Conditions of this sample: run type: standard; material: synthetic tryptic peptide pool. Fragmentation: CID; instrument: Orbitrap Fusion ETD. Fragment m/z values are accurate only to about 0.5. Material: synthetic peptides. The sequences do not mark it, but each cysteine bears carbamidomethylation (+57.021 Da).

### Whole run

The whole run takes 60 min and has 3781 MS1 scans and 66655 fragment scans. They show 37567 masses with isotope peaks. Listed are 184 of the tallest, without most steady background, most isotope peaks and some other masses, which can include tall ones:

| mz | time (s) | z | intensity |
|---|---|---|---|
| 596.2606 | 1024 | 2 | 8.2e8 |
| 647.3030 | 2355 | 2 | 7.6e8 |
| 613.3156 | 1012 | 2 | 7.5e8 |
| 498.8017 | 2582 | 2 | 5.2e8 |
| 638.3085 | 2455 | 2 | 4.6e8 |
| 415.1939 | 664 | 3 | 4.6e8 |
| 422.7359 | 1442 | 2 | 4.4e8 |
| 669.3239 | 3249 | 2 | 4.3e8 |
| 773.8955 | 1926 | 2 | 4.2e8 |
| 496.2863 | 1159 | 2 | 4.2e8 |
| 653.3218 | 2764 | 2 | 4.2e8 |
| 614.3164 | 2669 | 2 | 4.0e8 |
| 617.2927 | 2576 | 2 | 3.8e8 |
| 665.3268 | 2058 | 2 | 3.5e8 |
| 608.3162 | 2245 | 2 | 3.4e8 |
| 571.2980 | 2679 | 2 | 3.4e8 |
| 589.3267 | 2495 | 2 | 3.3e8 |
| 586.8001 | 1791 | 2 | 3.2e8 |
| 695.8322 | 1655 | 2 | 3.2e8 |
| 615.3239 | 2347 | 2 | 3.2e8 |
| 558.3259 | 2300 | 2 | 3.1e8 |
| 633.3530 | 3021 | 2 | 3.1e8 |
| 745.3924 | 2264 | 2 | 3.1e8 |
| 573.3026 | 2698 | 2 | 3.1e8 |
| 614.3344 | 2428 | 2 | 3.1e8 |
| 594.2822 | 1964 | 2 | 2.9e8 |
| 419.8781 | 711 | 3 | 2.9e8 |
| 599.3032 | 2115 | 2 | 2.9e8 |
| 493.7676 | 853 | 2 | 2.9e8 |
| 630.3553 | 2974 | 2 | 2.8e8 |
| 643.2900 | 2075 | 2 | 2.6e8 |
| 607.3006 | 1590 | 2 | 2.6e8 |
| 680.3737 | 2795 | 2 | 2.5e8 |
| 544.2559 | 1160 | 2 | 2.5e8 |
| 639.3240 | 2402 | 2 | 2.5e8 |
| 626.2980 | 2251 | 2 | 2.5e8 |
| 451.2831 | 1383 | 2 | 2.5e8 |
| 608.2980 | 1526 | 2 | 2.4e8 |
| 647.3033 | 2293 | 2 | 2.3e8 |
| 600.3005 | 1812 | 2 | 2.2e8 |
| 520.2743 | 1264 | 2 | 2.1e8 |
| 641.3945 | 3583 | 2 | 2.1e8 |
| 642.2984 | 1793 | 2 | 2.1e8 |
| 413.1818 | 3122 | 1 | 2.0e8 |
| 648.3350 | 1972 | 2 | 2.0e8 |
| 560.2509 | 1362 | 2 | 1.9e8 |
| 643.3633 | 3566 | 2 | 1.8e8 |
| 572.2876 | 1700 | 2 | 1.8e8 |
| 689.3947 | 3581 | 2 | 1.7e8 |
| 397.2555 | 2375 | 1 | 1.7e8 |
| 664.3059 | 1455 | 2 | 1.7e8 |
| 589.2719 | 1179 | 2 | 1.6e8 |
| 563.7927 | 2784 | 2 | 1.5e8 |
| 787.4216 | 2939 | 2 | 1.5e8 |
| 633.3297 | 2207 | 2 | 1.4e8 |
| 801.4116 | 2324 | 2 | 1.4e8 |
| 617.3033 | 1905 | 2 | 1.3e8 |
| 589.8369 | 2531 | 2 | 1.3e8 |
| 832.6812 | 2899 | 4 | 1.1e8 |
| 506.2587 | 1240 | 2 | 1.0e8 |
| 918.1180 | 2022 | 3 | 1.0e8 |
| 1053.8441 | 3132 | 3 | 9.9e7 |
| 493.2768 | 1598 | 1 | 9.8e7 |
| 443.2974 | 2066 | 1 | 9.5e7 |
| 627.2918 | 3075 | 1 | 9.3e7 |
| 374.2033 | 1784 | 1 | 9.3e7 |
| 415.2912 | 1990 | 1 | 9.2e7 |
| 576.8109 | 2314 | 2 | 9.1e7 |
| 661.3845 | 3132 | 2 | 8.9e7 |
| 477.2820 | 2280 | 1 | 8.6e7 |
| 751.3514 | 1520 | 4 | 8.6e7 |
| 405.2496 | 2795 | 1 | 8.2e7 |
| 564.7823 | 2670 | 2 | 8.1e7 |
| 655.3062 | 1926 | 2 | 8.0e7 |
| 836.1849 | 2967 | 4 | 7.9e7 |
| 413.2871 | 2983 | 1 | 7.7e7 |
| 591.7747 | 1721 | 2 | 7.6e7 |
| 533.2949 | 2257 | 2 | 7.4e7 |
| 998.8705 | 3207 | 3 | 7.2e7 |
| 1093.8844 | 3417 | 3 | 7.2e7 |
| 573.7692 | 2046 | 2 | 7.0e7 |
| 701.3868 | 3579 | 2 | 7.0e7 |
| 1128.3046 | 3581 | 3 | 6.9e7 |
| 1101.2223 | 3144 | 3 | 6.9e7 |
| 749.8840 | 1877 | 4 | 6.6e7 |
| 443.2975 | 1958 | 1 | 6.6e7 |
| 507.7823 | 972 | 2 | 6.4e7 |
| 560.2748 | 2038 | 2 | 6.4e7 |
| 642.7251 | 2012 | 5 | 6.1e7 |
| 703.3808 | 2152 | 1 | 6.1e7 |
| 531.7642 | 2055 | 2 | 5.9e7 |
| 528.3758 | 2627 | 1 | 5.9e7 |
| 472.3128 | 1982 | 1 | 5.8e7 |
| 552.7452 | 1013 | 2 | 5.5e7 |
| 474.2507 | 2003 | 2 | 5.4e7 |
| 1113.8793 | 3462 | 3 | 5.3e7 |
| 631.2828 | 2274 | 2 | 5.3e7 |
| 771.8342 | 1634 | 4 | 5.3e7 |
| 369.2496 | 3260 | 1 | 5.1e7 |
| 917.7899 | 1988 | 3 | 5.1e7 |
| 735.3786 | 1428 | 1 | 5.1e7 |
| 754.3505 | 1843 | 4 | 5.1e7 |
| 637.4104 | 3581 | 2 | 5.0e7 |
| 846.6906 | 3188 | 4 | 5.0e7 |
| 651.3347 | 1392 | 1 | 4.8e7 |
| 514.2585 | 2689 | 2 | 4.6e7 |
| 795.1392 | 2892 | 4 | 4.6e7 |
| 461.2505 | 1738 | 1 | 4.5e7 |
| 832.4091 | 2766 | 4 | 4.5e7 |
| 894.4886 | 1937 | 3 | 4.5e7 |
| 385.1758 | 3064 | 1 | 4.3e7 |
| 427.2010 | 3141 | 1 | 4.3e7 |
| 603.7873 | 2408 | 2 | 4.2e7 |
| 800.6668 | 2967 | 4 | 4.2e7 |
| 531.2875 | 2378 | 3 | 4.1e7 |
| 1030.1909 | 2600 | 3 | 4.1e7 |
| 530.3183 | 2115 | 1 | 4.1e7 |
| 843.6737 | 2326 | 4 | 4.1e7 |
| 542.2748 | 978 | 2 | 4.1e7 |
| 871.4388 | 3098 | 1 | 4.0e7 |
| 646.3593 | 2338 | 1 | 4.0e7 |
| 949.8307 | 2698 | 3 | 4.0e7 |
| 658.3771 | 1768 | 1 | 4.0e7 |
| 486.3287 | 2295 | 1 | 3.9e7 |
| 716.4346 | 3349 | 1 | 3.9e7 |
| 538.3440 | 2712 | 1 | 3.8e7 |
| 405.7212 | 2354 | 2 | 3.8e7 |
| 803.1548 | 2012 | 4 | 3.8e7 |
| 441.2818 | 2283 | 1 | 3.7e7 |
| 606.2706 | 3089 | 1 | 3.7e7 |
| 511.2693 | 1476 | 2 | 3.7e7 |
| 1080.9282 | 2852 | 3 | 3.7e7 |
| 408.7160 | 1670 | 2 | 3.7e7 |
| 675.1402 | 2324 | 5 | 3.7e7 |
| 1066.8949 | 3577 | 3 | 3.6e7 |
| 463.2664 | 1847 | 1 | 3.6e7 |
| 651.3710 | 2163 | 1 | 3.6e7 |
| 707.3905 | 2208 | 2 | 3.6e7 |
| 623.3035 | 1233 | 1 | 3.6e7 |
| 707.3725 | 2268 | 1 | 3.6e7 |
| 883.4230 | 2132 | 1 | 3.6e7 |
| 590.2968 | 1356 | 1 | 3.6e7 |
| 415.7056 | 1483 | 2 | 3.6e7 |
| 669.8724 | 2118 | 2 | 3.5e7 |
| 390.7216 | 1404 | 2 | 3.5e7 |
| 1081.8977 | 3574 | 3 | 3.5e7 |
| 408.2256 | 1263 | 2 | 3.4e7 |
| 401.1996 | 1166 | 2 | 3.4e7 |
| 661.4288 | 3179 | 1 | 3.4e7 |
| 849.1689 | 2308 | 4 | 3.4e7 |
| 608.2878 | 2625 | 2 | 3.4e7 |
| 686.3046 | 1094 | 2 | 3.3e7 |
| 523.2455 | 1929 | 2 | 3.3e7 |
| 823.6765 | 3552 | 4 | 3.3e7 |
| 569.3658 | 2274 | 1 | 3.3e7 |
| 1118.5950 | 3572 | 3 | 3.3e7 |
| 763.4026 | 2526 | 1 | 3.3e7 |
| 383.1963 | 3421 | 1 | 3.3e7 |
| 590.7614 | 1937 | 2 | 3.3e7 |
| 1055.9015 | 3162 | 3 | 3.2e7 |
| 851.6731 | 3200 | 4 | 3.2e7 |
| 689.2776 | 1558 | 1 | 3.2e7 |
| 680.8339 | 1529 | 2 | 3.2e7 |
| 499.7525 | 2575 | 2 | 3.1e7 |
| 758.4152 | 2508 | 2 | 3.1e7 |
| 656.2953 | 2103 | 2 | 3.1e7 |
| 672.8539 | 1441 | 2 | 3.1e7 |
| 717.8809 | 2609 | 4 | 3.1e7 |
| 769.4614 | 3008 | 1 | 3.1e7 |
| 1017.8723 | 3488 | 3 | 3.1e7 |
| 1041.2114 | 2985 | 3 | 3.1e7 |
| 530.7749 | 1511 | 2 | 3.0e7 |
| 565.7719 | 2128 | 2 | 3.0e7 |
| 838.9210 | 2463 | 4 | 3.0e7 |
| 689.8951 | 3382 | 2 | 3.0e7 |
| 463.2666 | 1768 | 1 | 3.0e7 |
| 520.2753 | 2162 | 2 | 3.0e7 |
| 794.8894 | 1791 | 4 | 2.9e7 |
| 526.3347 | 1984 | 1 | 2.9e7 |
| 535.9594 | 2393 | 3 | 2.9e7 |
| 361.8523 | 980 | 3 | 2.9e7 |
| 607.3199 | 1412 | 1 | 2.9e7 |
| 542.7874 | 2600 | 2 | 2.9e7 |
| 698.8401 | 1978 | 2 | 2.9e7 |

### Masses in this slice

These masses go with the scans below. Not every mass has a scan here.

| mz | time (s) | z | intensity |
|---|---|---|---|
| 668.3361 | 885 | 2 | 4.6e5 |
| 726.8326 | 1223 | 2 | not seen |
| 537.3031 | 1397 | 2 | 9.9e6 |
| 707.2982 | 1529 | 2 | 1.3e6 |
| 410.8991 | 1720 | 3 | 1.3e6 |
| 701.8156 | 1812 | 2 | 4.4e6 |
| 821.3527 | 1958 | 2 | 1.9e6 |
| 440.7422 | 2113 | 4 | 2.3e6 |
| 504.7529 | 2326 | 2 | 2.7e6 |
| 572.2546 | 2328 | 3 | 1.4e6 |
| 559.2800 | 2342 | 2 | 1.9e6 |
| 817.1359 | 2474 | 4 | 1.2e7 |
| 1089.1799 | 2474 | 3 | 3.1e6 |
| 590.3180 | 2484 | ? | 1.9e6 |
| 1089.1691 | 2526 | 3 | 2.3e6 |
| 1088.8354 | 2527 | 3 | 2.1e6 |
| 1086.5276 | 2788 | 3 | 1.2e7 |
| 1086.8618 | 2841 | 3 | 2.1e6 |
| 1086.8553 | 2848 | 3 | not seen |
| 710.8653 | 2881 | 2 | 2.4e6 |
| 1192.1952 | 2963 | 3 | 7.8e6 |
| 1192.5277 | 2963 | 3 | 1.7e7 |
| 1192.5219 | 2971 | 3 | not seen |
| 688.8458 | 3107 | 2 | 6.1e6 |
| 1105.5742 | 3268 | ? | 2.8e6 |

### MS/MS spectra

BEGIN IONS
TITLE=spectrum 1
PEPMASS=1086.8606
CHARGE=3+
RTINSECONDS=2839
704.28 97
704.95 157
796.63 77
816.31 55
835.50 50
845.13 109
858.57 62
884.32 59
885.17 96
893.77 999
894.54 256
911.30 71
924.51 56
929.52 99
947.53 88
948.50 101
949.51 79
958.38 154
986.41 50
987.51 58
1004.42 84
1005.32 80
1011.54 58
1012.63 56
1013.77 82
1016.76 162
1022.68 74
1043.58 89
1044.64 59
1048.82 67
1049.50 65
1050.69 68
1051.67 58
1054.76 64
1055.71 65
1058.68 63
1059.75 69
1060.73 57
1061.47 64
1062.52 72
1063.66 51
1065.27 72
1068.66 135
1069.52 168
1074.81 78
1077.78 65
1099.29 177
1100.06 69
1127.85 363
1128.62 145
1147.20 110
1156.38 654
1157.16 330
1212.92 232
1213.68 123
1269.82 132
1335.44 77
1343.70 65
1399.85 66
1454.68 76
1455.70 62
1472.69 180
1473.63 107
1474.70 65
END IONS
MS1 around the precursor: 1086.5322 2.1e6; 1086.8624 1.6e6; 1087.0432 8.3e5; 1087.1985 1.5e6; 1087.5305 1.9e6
What it could be: no confident match

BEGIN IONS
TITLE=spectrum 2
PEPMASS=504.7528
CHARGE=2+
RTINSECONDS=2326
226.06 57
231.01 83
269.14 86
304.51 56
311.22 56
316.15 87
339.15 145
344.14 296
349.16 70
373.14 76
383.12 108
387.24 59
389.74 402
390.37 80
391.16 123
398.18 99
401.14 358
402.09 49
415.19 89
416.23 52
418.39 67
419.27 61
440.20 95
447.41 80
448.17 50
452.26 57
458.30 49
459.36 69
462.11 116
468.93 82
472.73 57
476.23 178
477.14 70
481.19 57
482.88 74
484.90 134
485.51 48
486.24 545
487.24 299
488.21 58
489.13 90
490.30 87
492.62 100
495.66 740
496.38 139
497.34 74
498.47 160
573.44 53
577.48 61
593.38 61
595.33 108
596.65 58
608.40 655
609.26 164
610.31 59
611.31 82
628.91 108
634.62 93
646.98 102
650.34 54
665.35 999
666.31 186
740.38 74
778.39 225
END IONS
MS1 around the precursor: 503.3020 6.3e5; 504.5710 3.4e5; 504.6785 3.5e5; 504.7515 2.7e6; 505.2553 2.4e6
What it could be:
1. DDLGPLELH (99%)
Labelled peaks: b2+ 231.01, y2+ 269.14, a3+ 316.15, b3+ 344.14, a4+ 373.14, b4-H2O+ 383.12, y7++ 389.74, y3+ 398.18, b4+ 401.14, b4+ iso1 402.09, y8++ 447.41, precursor-H2O++ 495.66, y5+ 608.40, y5+ iso1 609.26, b6+ 611.31, y6+ 665.35, y6+ iso1 666.31, b7+ 740.38, y7+ 778.39

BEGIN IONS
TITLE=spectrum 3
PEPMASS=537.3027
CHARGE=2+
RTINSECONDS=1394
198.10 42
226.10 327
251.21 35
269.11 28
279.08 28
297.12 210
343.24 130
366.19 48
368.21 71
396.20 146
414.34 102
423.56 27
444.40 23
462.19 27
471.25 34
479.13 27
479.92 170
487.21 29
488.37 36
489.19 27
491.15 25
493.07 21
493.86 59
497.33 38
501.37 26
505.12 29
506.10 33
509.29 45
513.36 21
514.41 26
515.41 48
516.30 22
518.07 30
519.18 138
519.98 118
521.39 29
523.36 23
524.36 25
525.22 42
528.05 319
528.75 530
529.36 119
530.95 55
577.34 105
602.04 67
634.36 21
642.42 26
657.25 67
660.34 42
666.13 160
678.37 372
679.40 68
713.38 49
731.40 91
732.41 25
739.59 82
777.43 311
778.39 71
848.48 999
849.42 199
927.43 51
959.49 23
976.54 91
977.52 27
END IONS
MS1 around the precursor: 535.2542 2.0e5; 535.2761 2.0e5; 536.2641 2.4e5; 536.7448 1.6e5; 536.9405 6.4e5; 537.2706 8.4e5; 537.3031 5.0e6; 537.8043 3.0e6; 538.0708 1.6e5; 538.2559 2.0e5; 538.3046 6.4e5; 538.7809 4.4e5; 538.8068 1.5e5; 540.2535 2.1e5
What it could be:
1. PQAVTYAPVK (99%)
Labelled peaks: a2+ 198.10, b2+ 226.10, a3+ 269.11, b3-H2O+ 279.08, b3+ 297.12, y3+ 343.24, a4+ 368.21, b4+ 396.20, y4+ 414.34, y9-H2O++ 479.92, b5+ 497.33, precursor-H2O++ 528.75, y5+ 577.34, y6+ 678.37, y6+ iso1 679.40, b7-H2O+ 713.38, b7+ 731.40, b7+ iso1 732.41, y7+ 777.43, y7+ iso1 778.39, y8+ 848.48, y8+ iso1 849.42, b9+ 927.43, y9-NH3+ 959.49, y9+ 976.54, y9+ iso1 977.52

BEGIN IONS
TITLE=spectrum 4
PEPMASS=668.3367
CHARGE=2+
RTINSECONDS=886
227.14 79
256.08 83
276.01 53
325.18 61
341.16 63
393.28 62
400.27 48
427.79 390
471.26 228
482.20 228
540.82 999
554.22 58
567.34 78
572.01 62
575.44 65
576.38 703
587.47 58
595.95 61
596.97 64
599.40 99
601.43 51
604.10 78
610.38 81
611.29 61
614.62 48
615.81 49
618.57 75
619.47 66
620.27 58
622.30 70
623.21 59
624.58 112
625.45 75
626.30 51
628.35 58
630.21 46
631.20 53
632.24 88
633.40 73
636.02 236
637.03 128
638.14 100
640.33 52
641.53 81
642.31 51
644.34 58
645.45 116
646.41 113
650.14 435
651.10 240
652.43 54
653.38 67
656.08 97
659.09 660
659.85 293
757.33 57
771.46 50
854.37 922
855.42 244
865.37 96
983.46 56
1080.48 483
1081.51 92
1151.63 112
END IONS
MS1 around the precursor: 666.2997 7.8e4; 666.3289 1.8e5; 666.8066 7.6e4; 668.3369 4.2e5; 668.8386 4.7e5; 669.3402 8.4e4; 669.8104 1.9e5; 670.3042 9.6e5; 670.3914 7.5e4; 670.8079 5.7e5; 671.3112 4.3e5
What it could be:
1. SPAPEPSAQPQAR (99%)
Labelled peaks: b3+ 256.08, a4+ 325.18, y8++ 427.79, y4+ 471.26, b5+ 482.20, y10++ 540.82, y11++ 576.38, y5+ 599.40, y6-NH3+ 653.38, precursor-H2O++ 659.09, y7+ 757.33, y8+ 854.37, y8+ iso1 855.42, b9+ 865.37, y9+ 983.46, y10+ 1080.48, y10+ iso1 1081.51, y11+ 1151.63

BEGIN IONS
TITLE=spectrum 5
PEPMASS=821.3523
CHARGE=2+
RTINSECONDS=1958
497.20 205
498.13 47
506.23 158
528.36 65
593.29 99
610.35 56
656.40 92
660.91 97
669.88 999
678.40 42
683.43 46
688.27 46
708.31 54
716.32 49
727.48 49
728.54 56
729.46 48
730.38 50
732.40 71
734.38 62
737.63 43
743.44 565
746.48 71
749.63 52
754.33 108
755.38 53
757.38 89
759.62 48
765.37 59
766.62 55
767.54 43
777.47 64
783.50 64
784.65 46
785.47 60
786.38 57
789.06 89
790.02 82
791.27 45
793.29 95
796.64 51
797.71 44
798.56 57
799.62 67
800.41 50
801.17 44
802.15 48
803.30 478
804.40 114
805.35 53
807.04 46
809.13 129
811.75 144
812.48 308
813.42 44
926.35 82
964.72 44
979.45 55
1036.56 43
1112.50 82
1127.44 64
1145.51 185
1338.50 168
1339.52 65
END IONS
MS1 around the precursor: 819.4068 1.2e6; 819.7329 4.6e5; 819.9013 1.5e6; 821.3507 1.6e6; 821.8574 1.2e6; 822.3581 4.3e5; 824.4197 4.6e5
What it could be:
1. GVFPEGEGDGSLPEDH (99%)
Labelled peaks: y4+ 497.20, y4+ iso1 498.13, y10++ 528.36, y5-NH3+ 593.29, y5+ 610.35, y13-H2O++ 660.91, y13++ 669.88, a7+ 688.27, b7+ 716.32, y14++ 743.44, y7+ 754.33, y15++ 793.29, precursor-H2O++ 812.48, y9+ 926.35, y11+ 1112.50, b12-H2O+ 1127.44, b12+ 1145.51, y13+ 1338.50, y13+ iso1 1339.52

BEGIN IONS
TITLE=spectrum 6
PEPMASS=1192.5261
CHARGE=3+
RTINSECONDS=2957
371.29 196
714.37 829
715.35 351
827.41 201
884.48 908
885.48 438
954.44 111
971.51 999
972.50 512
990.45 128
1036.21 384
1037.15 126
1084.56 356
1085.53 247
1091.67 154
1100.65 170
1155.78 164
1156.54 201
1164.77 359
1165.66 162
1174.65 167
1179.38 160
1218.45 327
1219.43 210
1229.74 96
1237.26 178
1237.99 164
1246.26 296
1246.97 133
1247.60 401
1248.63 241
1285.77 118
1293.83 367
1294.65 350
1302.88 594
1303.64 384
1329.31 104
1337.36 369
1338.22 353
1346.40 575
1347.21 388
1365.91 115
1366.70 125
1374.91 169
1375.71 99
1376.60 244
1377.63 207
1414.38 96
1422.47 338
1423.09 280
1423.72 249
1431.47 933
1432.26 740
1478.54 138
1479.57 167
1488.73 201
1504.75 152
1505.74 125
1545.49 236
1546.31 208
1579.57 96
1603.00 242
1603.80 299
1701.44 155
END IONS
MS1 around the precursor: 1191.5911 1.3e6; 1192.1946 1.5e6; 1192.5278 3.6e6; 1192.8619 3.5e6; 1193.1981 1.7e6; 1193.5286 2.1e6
What it could be:
1. DTCYFAHCYPYTYTN[+0.9840]LQEYLSGINNDPVR (50%)
2. DTCYFAHCYPYTYTNLQ[+0.9840]EYLSGINNDPVR (35%)
Labelled peaks, taking the likeliest candidate: y3+ 371.29, y6+ 714.37, y6+ iso1 715.35, y7+ 827.41, y8+ 884.48, y8+ iso1 885.48, y9-NH3+ 954.44, y9+ 971.51, y9+ iso1 972.50, y17-NH3++ or y17-H2O++ 990.45, b16++ 1036.21, y10+ 1084.56, y10+ iso1 1085.53, b17-H2O++ 1091.67, b17++ 1100.65, b18++ 1164.77, y20++ 1179.38, b9+ 1218.45, b9+ iso1 1219.43, b19-NH3++ or b19-H2O++ 1237.99, b19++ 1246.97, y11+ 1247.60, y11+ iso1 1248.63, b20++ 1302.88, b21++ 1346.40, b22++ 1374.91, y12+ 1376.60, y12+ iso1 1377.63, b23-NH3++ or b23-H2O++ 1423.09, b23++ 1431.47, b11+ 1478.54, b24++ 1488.73, y13+ 1504.75, y13+ iso1 1505.74, b25++ 1545.49, b12+ 1579.57, b26++ 1603.00, b28++ 1701.44

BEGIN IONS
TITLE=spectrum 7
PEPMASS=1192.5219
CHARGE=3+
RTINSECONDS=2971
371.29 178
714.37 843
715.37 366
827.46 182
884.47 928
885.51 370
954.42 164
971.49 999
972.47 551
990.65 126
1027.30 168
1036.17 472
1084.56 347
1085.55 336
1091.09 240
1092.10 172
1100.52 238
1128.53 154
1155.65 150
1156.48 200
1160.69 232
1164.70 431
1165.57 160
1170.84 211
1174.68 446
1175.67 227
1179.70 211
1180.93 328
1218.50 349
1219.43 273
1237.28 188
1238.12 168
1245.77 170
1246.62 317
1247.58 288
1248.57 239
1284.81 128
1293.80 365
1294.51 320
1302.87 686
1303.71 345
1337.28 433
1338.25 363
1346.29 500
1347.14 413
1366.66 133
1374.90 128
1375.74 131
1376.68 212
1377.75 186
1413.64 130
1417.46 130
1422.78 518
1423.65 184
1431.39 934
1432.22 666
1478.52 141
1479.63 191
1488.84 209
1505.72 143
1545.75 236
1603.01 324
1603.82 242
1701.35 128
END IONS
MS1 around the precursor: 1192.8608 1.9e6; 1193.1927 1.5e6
What it could be:
1. DTCYFAHCYPYTYTNLQ[+0.9840]EYLSGINNDPVR (70%)
2. DTCYFAHCYPYTYTN[+0.9840]LQEYLSGINNDPVR (20%)
Labelled peaks, taking the likeliest candidate: y3+ 371.29, y6+ 714.37, y6+ iso1 715.37, y7+ 827.46, y8+ 884.47, y8+ iso1 885.51, y9-NH3+ 954.42, y9+ 971.49, y9+ iso1 972.47, b16++ 1036.17, y10+ 1084.56, b17++ 1100.52, y20++ 1179.70, b9+ 1218.50, b9+ iso1 1219.43, b19++ 1246.62, b20++ 1302.87, b22++ 1374.90, y12+ 1376.68, y12+ iso1 1377.75, b23-H2O++ 1422.78, b23++ 1431.39, b11+ 1478.52, b24-H2O++ 1479.63, b24++ 1488.84, y13+ 1505.72, b25++ 1545.75, b26++ 1603.01, b28++ 1701.35

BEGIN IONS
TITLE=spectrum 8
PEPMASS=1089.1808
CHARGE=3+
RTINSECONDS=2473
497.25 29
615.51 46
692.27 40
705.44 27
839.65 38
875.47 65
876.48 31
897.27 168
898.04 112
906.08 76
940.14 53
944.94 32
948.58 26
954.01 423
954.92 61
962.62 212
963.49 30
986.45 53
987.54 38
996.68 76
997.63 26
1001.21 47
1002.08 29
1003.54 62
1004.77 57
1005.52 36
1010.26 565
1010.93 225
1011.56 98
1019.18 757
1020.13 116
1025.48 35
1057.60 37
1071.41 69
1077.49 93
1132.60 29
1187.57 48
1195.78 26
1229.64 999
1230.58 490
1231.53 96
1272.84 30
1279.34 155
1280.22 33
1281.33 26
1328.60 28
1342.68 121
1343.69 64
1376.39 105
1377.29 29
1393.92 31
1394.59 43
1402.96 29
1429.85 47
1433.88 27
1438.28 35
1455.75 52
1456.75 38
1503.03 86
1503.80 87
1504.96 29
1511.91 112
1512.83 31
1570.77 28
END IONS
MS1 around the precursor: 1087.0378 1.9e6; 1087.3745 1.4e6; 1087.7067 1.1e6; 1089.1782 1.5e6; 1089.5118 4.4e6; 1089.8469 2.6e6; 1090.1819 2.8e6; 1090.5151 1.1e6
What it could be:
1. QEAADGHPAMSSHFTQDLLPEQGIQDAFPK (99%)
Labelled peaks: b5-H2O+ 497.25, y11++ 615.51, b7-NH3+ 692.27, y6+ 705.44, y8+ 875.47, y8+ iso1 876.48, b25+++ or b17-H2O++ 897.27, b17++ 906.08, b18++ 962.62, y9+ 1003.54, b19-H2O++ 1010.26, b19++ 1019.18, y10+ 1132.60, y11+ 1229.64, y23++ 1279.34, y12+ 1342.68, y12+ iso1 1343.69, y25++ 1376.39, y26++ 1433.88, b27++ 1438.28, y13+ 1455.75, y13+ iso1 1456.75, b28++ 1511.91, y14+ 1570.77

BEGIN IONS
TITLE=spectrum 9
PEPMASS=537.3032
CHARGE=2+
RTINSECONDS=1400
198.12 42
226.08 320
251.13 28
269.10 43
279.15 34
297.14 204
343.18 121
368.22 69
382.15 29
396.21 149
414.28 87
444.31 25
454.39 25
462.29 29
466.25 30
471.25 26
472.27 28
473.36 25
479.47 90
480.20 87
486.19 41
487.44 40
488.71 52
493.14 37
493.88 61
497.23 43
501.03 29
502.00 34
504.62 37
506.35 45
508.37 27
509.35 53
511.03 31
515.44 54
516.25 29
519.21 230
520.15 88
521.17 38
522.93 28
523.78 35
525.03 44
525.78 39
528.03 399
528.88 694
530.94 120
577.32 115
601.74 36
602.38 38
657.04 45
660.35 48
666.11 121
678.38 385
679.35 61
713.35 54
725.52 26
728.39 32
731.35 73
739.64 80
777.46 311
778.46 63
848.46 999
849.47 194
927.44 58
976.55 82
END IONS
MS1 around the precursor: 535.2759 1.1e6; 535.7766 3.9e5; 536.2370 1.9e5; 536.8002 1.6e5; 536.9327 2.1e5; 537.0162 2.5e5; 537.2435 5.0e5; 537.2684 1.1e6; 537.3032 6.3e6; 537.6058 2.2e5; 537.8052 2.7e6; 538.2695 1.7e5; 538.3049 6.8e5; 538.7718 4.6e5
Same precursor as scan 3 and at about the same time. The peaks in common include scan 3's b9+, y3+, y4+, y5+, y6+, y7+, y8+ and y9+.
What it could be:
1. PQAVTYAPVK (99%)
Labelled peaks: a2+ 198.12, b2+ 226.08, a3+ 269.10, b3-H2O+ 279.15, b3+ 297.14, y3+ 343.18, a4+ 368.22, b4+ 396.21, y4+ 414.28, b5-NH3+ 480.20, b5+ 497.23, precursor-H2O++ 528.03, y5+ 577.32, y6+ 678.38, y6+ iso1 679.35, b7-H2O+ 713.35, b7+ 731.35, y7+ 777.46, y7+ iso1 778.46, y8+ 848.46, y8+ iso1 849.47, b9+ 927.44, y9+ 976.55

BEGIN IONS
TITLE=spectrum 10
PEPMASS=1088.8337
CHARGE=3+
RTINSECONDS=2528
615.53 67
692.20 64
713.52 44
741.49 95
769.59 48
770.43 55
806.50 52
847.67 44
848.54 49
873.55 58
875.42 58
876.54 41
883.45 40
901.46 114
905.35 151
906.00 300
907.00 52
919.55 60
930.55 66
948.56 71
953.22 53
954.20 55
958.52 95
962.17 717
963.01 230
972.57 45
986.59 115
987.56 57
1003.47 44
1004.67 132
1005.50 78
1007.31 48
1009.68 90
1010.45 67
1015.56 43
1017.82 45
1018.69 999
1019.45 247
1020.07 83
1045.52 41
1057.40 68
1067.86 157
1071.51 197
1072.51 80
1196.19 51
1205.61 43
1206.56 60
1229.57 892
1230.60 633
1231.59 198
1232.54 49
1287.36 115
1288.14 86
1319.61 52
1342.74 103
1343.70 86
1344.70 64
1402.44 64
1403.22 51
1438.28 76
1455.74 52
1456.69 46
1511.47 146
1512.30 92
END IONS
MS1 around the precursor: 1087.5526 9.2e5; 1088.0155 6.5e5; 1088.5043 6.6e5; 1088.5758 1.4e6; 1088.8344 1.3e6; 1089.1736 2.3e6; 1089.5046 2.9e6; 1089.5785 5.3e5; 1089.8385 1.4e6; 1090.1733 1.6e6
Relative to scan 8, the neutral mass is about 1.04 Da lighter. Recurring here: scan 8's b18++, b19++, b28++, y8+, y9+, y11+, y12+ and y13+.
What it could be:
1. [-17.0265]-QEAADGHPAM[+15.9949]SSHFTQDLLPEQGIQDAFPK (90%)
Labelled peaks: b7+ 692.20, y8+ 875.42, y8+ iso1 876.54, b17++ 905.35, b18++ 962.17, y9-NH3+ 986.59, y9-NH3+ iso1 987.56, y9+ 1003.47, b10+ 1007.31, b19-H2O++ 1009.68, b19++ 1018.69, y11+ 1229.57, y11+ iso1 1230.60, y23++ 1287.36, y12+ 1342.74, y12+ iso1 1343.70, y13+ 1455.74, y13+ iso1 1456.69, b28++ 1511.47

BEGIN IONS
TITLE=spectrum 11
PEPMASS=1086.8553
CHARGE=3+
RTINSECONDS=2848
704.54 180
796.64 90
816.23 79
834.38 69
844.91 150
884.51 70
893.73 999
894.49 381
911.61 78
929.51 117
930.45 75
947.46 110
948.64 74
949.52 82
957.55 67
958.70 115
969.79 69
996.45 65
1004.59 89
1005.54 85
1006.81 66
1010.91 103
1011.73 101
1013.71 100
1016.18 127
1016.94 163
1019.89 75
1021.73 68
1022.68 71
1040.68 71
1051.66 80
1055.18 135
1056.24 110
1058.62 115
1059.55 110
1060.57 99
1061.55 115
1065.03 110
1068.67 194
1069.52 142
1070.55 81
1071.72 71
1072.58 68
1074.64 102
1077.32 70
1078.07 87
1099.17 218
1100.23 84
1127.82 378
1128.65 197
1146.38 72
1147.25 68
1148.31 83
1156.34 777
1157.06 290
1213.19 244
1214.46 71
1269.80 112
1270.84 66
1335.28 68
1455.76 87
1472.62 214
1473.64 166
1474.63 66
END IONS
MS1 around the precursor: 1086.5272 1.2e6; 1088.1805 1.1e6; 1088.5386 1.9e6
What it could be:
1. ETTEEMLLGGPGQ[+0.9840]EPPPSPSLDDYVRSISR (75%)
Labelled peaks: y12++ 704.54, y14++ 796.64, y15++ 844.91, y16++ 893.73, b8-H2O+ 929.51, b8-H2O+ iso1 930.45, b8+ 947.46, b8+ iso1 948.64, b9+ 1004.59, y18++ 1022.68, b10+ 1061.55, y21++ 1127.82, y22++ 1156.34, y23++ 1213.19, y24++ 1269.80, y25++ 1335.28

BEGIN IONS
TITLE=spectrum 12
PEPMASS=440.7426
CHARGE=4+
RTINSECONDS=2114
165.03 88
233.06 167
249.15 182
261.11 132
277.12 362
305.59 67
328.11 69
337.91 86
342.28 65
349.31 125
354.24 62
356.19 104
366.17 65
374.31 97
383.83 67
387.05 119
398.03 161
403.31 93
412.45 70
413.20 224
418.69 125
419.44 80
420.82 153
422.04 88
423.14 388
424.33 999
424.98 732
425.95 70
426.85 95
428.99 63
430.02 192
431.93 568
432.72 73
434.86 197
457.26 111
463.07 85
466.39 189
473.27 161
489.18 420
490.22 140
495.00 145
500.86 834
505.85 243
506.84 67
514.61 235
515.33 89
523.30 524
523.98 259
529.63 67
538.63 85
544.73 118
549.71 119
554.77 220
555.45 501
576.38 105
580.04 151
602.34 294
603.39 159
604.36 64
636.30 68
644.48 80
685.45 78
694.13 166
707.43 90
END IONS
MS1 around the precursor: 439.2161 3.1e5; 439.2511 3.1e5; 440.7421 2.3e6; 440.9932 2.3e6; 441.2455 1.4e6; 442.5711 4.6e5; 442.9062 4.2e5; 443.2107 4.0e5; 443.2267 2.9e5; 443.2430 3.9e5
What it could be:
1. PYLDLLNHSPHVQVK (99%)
Labelled peaks: a2+ 233.06, b2+ 261.11, y6++ 354.24, b3-H2O+ or y3-H2O+ 356.19, y3+ or b3+ 374.31, y7++ 398.03, y11+++ 424.98, y12+++ or b12+++ 463.07, y8++ 466.39, y4+ 473.27, b4+ 489.18, b4+ iso1 490.22, y13+++ 500.86, y9++ 523.30, y10++ 580.04, b5+ 602.34, y11++ 636.30, b11++ 644.48, y12++ or b12++ 694.13, y6+ 707.43

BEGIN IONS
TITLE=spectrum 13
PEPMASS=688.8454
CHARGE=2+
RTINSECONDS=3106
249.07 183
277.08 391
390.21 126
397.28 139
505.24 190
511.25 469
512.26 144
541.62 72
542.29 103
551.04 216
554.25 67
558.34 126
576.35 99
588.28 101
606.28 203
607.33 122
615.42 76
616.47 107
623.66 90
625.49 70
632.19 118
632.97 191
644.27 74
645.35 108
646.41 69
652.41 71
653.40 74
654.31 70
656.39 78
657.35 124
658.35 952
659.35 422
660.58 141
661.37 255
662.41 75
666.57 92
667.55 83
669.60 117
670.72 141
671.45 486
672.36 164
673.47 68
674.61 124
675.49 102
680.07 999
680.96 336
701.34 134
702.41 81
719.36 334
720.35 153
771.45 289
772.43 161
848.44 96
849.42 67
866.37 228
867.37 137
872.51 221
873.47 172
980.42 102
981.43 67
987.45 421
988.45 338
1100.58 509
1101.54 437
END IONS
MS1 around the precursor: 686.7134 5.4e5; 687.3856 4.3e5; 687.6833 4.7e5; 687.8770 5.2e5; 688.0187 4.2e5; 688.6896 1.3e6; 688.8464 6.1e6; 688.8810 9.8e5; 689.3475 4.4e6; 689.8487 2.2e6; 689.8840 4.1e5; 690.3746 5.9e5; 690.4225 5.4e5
What it could be:
1. FEIDTLFNLQH (99%)
Labelled peaks: a2+ 249.07, b2+ 277.08, b3+ 390.21, y3+ 397.28, b4+ 505.24, y4+ 511.25, y4+ iso1 512.26, y9++ 551.04, b5-H2O+ 588.28, b5+ 606.28, y10++ 615.42, y5+ 658.35, y5+ iso1 659.35, precursor-H2O++ 680.07, b6-H2O+ 701.34, b6+ 719.36, b6+ iso1 720.35, y6+ 771.45, y6+ iso1 772.43, b7-H2O+ 848.44, b7+ 866.37, b7+ iso1 867.37, y7+ 872.51, b8+ 980.42, b8+ iso1 981.43, y8+ 987.45, y8+ iso1 988.45, y9+ 1100.58, y9+ iso1 1101.54

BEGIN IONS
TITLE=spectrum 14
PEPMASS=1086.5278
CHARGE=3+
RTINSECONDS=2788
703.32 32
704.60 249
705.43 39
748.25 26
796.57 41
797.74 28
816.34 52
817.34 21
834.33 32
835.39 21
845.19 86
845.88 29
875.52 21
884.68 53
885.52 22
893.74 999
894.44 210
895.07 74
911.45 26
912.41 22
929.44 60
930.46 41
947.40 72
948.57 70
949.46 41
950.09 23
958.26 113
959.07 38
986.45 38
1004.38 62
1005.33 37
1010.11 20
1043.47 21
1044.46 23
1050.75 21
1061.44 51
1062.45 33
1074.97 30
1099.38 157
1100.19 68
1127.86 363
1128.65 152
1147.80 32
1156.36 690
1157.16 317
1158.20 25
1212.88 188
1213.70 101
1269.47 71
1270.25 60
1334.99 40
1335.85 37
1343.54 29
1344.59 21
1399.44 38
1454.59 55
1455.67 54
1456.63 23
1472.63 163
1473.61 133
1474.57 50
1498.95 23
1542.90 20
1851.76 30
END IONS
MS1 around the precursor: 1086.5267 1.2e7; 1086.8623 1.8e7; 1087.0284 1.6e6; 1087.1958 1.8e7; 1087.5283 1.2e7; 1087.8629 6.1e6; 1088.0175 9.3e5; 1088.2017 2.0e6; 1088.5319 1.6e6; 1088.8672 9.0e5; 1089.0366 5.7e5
What it could be:
1. ETTEEMLLGGPGQEPPPSPSLDDYVRSISR (99%)
Labelled peaks: b6-H2O+ 703.32, y12++ 704.60, b7-H2O+ 816.34, b7-H2O+ iso1 817.34, b7+ 834.33, b7+ iso1 835.39, y15++ 845.19, y16++ 893.74, b8-H2O+ 929.44, b8-H2O+ iso1 930.46, b8+ 947.40, y17++ 958.26, b9-H2O+ 986.45, b9+ 1004.38, b9+ iso1 1005.33, y19++ 1050.75, b10+ 1061.44, b10+ iso1 1062.45, y20++ 1099.38, y21++ 1127.86, y22++ 1156.36, y23++ 1212.88, b13+ 1343.54, b13+ iso1 1344.59, y26++ 1399.44, b14+ 1472.63, b14+ iso1 1473.61, b28++ 1498.95

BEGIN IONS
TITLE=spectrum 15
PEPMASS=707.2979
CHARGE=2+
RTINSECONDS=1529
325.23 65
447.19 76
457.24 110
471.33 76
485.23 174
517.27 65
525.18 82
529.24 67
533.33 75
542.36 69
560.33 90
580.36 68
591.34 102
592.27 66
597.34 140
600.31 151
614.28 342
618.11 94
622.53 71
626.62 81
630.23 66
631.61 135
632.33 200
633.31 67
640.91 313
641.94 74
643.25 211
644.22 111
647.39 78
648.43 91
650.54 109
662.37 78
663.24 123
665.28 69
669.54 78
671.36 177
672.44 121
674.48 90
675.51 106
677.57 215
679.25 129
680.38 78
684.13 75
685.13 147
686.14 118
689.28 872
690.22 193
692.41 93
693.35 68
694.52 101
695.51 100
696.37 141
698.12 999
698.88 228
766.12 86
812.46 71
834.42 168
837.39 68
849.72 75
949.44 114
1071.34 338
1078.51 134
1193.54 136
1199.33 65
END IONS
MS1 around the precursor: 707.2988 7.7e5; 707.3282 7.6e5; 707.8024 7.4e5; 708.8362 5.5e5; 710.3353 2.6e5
What it could be:
1. LTQPHAWDEDSD (99%)
Labelled peaks: b3-H2O+ 325.23, y4-H2O+ 447.19, b5-NH3+ 560.33, y5+ 580.36, b10++ 597.34, y10++ 600.31, b11++ 640.91, b6+ 648.43, precursor-H2O++ 698.12, y6+ 766.12, b7+ 834.42, y7+ 837.39, b8+ 949.44, y9+ 1071.34, b9+ 1078.51, b10+ 1193.54, y10+ 1199.33

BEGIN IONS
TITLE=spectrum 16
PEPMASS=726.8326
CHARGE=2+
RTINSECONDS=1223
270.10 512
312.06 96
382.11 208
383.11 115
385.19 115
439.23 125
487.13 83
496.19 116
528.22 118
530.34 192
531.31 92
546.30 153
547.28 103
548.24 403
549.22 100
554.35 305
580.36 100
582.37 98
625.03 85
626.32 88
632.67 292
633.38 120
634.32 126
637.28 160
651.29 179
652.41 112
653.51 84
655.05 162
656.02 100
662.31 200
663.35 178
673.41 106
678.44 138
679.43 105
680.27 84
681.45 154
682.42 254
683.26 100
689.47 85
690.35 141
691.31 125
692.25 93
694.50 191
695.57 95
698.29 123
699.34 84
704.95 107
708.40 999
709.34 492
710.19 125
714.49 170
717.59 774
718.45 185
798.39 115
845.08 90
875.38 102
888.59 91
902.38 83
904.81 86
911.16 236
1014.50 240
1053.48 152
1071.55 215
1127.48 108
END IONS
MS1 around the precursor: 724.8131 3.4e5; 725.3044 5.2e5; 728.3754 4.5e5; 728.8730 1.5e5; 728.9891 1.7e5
What it could be:
1. STHLSESESLPEH (99%)
Labelled peaks: y3+ 382.11, b4+ 439.23, y5+ 582.37, b6-H2O+ 637.28, precursor-H2O++ 717.59, y7+ 798.39, y9+ 1014.50, b10-H2O+ 1053.48, b10+ 1071.55, y10+ 1127.48

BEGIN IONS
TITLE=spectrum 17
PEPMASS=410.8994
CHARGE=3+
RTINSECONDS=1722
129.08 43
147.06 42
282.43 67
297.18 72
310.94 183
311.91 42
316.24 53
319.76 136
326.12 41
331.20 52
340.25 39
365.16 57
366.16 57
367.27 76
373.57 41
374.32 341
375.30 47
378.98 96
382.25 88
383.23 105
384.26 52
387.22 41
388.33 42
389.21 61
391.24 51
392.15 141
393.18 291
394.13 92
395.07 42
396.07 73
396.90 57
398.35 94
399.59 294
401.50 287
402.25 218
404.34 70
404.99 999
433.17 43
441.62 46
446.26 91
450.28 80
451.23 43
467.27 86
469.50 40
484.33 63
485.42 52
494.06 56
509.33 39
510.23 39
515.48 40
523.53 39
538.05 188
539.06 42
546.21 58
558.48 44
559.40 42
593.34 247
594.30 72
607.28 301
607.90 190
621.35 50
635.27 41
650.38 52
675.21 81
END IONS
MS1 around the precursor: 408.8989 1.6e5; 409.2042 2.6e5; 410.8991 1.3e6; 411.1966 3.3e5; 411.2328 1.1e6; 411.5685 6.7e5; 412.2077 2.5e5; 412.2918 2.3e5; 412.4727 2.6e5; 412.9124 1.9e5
What it could be:
1. QKLNPGFDLAK (99%)
Labelled peaks: y1+ 147.06, b6-H2O++ 310.94, b6++ 319.76, y3+ 331.20, y7++ 374.32, b7++ 393.18, precursor-H2O+++ 404.99, y4+ 446.26, b4-NH3+ 467.27, b4+ 484.33, y5+ 593.34, y5+ iso1 594.30, y6+ 650.38

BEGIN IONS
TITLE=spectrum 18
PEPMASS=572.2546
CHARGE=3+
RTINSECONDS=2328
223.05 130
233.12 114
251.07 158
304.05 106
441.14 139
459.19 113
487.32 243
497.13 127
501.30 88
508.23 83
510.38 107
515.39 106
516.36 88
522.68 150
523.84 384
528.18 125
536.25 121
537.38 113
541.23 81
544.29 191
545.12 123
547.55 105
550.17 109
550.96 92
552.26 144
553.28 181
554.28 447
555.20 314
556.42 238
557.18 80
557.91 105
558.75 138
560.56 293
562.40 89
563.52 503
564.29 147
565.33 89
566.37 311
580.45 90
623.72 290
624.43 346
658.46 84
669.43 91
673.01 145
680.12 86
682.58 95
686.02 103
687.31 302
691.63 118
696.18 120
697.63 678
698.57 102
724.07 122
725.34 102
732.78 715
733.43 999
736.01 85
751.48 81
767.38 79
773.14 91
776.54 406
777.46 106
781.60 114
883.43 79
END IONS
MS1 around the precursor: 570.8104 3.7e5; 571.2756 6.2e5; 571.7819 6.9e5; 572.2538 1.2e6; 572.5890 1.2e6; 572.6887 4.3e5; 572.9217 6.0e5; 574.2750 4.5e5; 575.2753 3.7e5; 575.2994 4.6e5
What it could be:
1. YSAFSLGYEFHAGHE (99%)
Labelled peaks: y9++ 523.84, precursor-H2O+++ 566.37, y10++ 580.45, b6+ 669.43, b12++ 687.31, y12++ or y6+ 697.63, y13++ 732.78, y14-H2O++ 767.38, y14++ 776.54

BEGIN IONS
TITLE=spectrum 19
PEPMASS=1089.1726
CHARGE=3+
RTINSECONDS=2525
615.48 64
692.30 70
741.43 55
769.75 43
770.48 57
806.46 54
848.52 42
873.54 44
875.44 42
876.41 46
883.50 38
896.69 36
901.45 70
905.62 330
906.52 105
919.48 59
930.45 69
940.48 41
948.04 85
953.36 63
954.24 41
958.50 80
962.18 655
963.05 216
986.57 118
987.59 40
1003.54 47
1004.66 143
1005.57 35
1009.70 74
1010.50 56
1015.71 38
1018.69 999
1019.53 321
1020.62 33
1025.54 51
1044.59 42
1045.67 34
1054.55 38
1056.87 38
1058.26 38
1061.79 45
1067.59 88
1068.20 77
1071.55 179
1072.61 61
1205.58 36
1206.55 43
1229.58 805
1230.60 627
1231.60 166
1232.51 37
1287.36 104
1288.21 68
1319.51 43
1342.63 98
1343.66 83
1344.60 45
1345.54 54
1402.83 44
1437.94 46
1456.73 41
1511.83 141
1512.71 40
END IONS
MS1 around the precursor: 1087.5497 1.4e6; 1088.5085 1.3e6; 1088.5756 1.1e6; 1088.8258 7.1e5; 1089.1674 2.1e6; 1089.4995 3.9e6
Same precursor as scan 8. Shared peaks include that scan's b17++, b18++, b19++, b28++, y8+, y9+, y11+ and y12+.
What it could be:
1. QEAADGHPAMSSHFTQDLLPEQGIQDAFPK (90%)
Labelled peaks: b7-NH3+ 692.30, b8+ 806.46, y8+ 875.44, b17++ 905.62, b18++ 962.18, y9-NH3+ 986.57, y9-NH3+ iso1 987.59, y9+ 1003.54, b19++ 1018.69, b20++ 1067.59, y11+ 1229.58, b13+ 1319.51, y12+ 1342.63, y12+ iso1 1343.66, b26++ 1402.83, b28++ 1511.83

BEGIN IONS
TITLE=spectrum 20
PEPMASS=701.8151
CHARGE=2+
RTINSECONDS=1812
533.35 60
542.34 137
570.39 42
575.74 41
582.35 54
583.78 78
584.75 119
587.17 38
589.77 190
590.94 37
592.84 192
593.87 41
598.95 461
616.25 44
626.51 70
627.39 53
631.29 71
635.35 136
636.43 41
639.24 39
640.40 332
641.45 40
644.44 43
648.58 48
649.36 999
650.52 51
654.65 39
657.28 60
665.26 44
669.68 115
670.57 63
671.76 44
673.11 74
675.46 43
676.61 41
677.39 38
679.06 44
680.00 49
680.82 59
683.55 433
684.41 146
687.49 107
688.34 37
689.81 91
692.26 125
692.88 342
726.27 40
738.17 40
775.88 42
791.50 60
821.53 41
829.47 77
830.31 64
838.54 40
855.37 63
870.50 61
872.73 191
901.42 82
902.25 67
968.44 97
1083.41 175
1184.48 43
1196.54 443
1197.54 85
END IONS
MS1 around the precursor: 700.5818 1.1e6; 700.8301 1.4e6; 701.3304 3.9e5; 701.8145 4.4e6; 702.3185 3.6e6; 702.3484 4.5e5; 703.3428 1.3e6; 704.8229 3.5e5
What it could be:
1. GNHLCGSELDITS (99%)
Labelled peaks: b10++ 542.34, b5+ 582.35, b11++ 598.95, b6+ 639.24, b12++ 649.36, precursor-H2O++ 692.88, b7+ 726.27, y8+ 821.53, b8+ 855.37, b9+ 968.44, b10+ 1083.41, b11+ 1196.54, b11+ iso1 1197.54

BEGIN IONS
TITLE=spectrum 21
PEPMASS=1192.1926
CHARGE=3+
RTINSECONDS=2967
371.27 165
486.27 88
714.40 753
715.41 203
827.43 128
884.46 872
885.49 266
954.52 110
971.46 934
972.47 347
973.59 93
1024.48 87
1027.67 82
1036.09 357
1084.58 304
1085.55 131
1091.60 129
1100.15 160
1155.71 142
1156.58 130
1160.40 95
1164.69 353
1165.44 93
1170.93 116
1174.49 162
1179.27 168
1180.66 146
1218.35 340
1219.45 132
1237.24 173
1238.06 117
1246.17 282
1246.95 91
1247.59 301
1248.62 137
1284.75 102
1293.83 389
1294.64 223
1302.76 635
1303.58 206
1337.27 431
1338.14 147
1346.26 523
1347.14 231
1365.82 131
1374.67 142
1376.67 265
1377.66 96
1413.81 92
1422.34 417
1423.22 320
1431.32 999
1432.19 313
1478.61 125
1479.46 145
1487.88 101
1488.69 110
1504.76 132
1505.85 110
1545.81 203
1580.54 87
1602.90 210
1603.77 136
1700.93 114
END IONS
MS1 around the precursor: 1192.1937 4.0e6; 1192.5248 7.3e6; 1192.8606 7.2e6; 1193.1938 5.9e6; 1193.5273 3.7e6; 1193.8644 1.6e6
What it could be:
1. DTCYFAHCYPYTYTNLQEYLSGINNDPVR (99%)
Labelled peaks: y3+ 371.27, y4+ 486.27, y6+ 714.40, y6+ iso1 715.41, y7+ 827.43, y8+ 884.46, y8+ iso1 885.49, y9+ 971.46, y9+ iso1 972.47, b16++ 1036.09, y10+ 1084.58, y10+ iso1 1085.55, b17++ 1100.15, b18++ 1164.69, y20++ 1179.27, b9+ 1218.35, b9+ iso1 1219.45, b19++ 1246.17, y11+ 1247.59, y11+ iso1 1248.62, b20++ 1302.76, b21-H2O++ 1337.27, b21++ 1346.26, b22++ 1374.67, y12+ 1376.67, y12+ iso1 1377.66, b23-H2O++ 1422.34, b23++ 1431.32, b11+ 1478.61, y13+ 1504.76, y13+ iso1 1505.85, b26++ 1602.90, b28++ 1700.93

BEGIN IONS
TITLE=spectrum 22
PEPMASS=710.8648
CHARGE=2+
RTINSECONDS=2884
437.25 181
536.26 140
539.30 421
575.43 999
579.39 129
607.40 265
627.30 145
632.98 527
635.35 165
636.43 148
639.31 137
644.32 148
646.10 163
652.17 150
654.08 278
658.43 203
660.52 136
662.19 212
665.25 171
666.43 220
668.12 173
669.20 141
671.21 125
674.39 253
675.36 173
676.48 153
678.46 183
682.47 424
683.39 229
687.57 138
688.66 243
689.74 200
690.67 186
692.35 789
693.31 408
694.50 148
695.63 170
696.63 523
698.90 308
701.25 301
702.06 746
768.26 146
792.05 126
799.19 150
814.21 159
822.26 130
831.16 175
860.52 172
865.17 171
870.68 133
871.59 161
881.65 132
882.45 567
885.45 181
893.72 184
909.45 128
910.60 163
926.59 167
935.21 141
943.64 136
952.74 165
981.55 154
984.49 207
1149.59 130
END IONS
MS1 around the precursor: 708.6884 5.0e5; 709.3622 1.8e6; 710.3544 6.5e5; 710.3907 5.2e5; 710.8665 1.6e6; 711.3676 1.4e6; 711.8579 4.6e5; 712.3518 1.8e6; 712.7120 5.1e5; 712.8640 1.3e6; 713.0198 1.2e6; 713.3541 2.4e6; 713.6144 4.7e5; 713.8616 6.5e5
What it could be:
1. GVDPAVFQAVFDR (99%)
Labelled peaks: y3+ 437.25, y4+ 536.26, b6+ 539.30, y10++ 575.43, y5+ 607.40, y11++ 632.98, y12++ 682.47, precursor-H2O++ 702.06, y7+ 882.45, b9+ 885.45, y8+ 981.55, b10+ 984.49, y10+ 1149.59

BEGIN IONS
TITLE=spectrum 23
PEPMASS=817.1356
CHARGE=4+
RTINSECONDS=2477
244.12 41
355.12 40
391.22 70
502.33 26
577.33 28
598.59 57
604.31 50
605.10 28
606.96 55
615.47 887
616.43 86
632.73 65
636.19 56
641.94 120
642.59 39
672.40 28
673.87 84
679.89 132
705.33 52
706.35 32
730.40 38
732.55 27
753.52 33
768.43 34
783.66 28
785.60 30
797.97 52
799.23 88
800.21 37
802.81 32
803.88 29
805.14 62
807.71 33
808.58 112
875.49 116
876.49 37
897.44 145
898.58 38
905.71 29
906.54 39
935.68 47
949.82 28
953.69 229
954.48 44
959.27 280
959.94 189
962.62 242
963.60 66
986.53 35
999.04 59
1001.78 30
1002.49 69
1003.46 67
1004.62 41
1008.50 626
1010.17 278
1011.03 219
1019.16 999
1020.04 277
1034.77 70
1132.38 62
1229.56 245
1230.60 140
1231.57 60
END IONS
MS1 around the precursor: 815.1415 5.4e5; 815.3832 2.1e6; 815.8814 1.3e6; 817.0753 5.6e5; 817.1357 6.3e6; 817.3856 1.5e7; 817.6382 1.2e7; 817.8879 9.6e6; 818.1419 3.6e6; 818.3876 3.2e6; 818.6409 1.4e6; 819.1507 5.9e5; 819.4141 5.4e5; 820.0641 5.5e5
Same neutral mass as scan 8, at another charge and at about the same time. The peaks in common include that scan's b18++, b19++, y6+, y8+, y11+ and y11++.
What it could be:
1. QEAADGHPAMSSHFTQDLLPEQGIQDAFPK (99%)
Labelled peaks: y2+ 244.12, b7++ 355.12, y3+ 391.22, y9++ 502.33, y5+ 577.33, y11++ 615.47, b18+++ 641.94, b19+++ 679.89, y6+ 705.33, y8+ 875.49, y8+ iso1 876.49, b27+++ 959.27, b18++ 962.62, y9-NH3+ 986.53, b10+ 1008.50, b19-H2O++ 1010.17, b19++ 1019.16, y11+ 1229.56

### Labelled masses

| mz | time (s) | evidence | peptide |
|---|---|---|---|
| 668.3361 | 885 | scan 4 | SPAPEPSAQPQAR |
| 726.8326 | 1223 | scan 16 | STHLSESESLPEH |
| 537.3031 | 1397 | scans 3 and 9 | PQAVTYAPVK |
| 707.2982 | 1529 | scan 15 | LTQPHAWDEDSD |
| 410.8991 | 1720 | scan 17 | QKLNPGFDLAK |
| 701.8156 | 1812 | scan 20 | GNHLCGSELDITS |
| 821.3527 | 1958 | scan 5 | GVFPEGEGDGSLPEDH |
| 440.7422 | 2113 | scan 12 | PYLDLLNHSPHVQVK |
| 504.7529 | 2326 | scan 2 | DDLGPLELH |
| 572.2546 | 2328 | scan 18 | YSAFSLGYEFHAGHE |
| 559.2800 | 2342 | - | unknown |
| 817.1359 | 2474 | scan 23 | QEAADGHPAMSSHFTQDLLPEQGIQDAFPK |
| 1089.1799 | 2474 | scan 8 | QEAADGHPAMSSHFTQDLLPEQGIQDAFPK |
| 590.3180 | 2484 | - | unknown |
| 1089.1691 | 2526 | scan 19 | QEAADGHPAMSSHFTQDLLPEQGIQDAFPK |
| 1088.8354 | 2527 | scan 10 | [-17.0265]-QEAADGHPAM[+15.9949]SSHFTQDLLPEQGIQDAFPK |
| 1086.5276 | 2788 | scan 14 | ETTEEMLLGGPGQEPPPSPSLDDYVRSISR |
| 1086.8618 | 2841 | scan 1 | unknown |
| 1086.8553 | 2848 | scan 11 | ETTEEMLLGGPGQ[+0.9840]EPPPSPSLDDYVRSISR (uncertain) |
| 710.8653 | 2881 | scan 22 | GVDPAVFQAVFDR |
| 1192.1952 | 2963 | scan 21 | DTCYFAHCYPYTYTNLQEYLSGINNDPVR |
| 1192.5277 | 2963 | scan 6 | DTCYFAHCYPYTYTN[+0.9840]LQEYLSGINNDPVR (site uncertain) |
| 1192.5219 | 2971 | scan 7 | DTCYFAHCYPYTYTNLQ[+0.9840]EYLSGINNDPVR (site uncertain) |
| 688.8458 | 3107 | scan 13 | FEIDTLFNLQH |
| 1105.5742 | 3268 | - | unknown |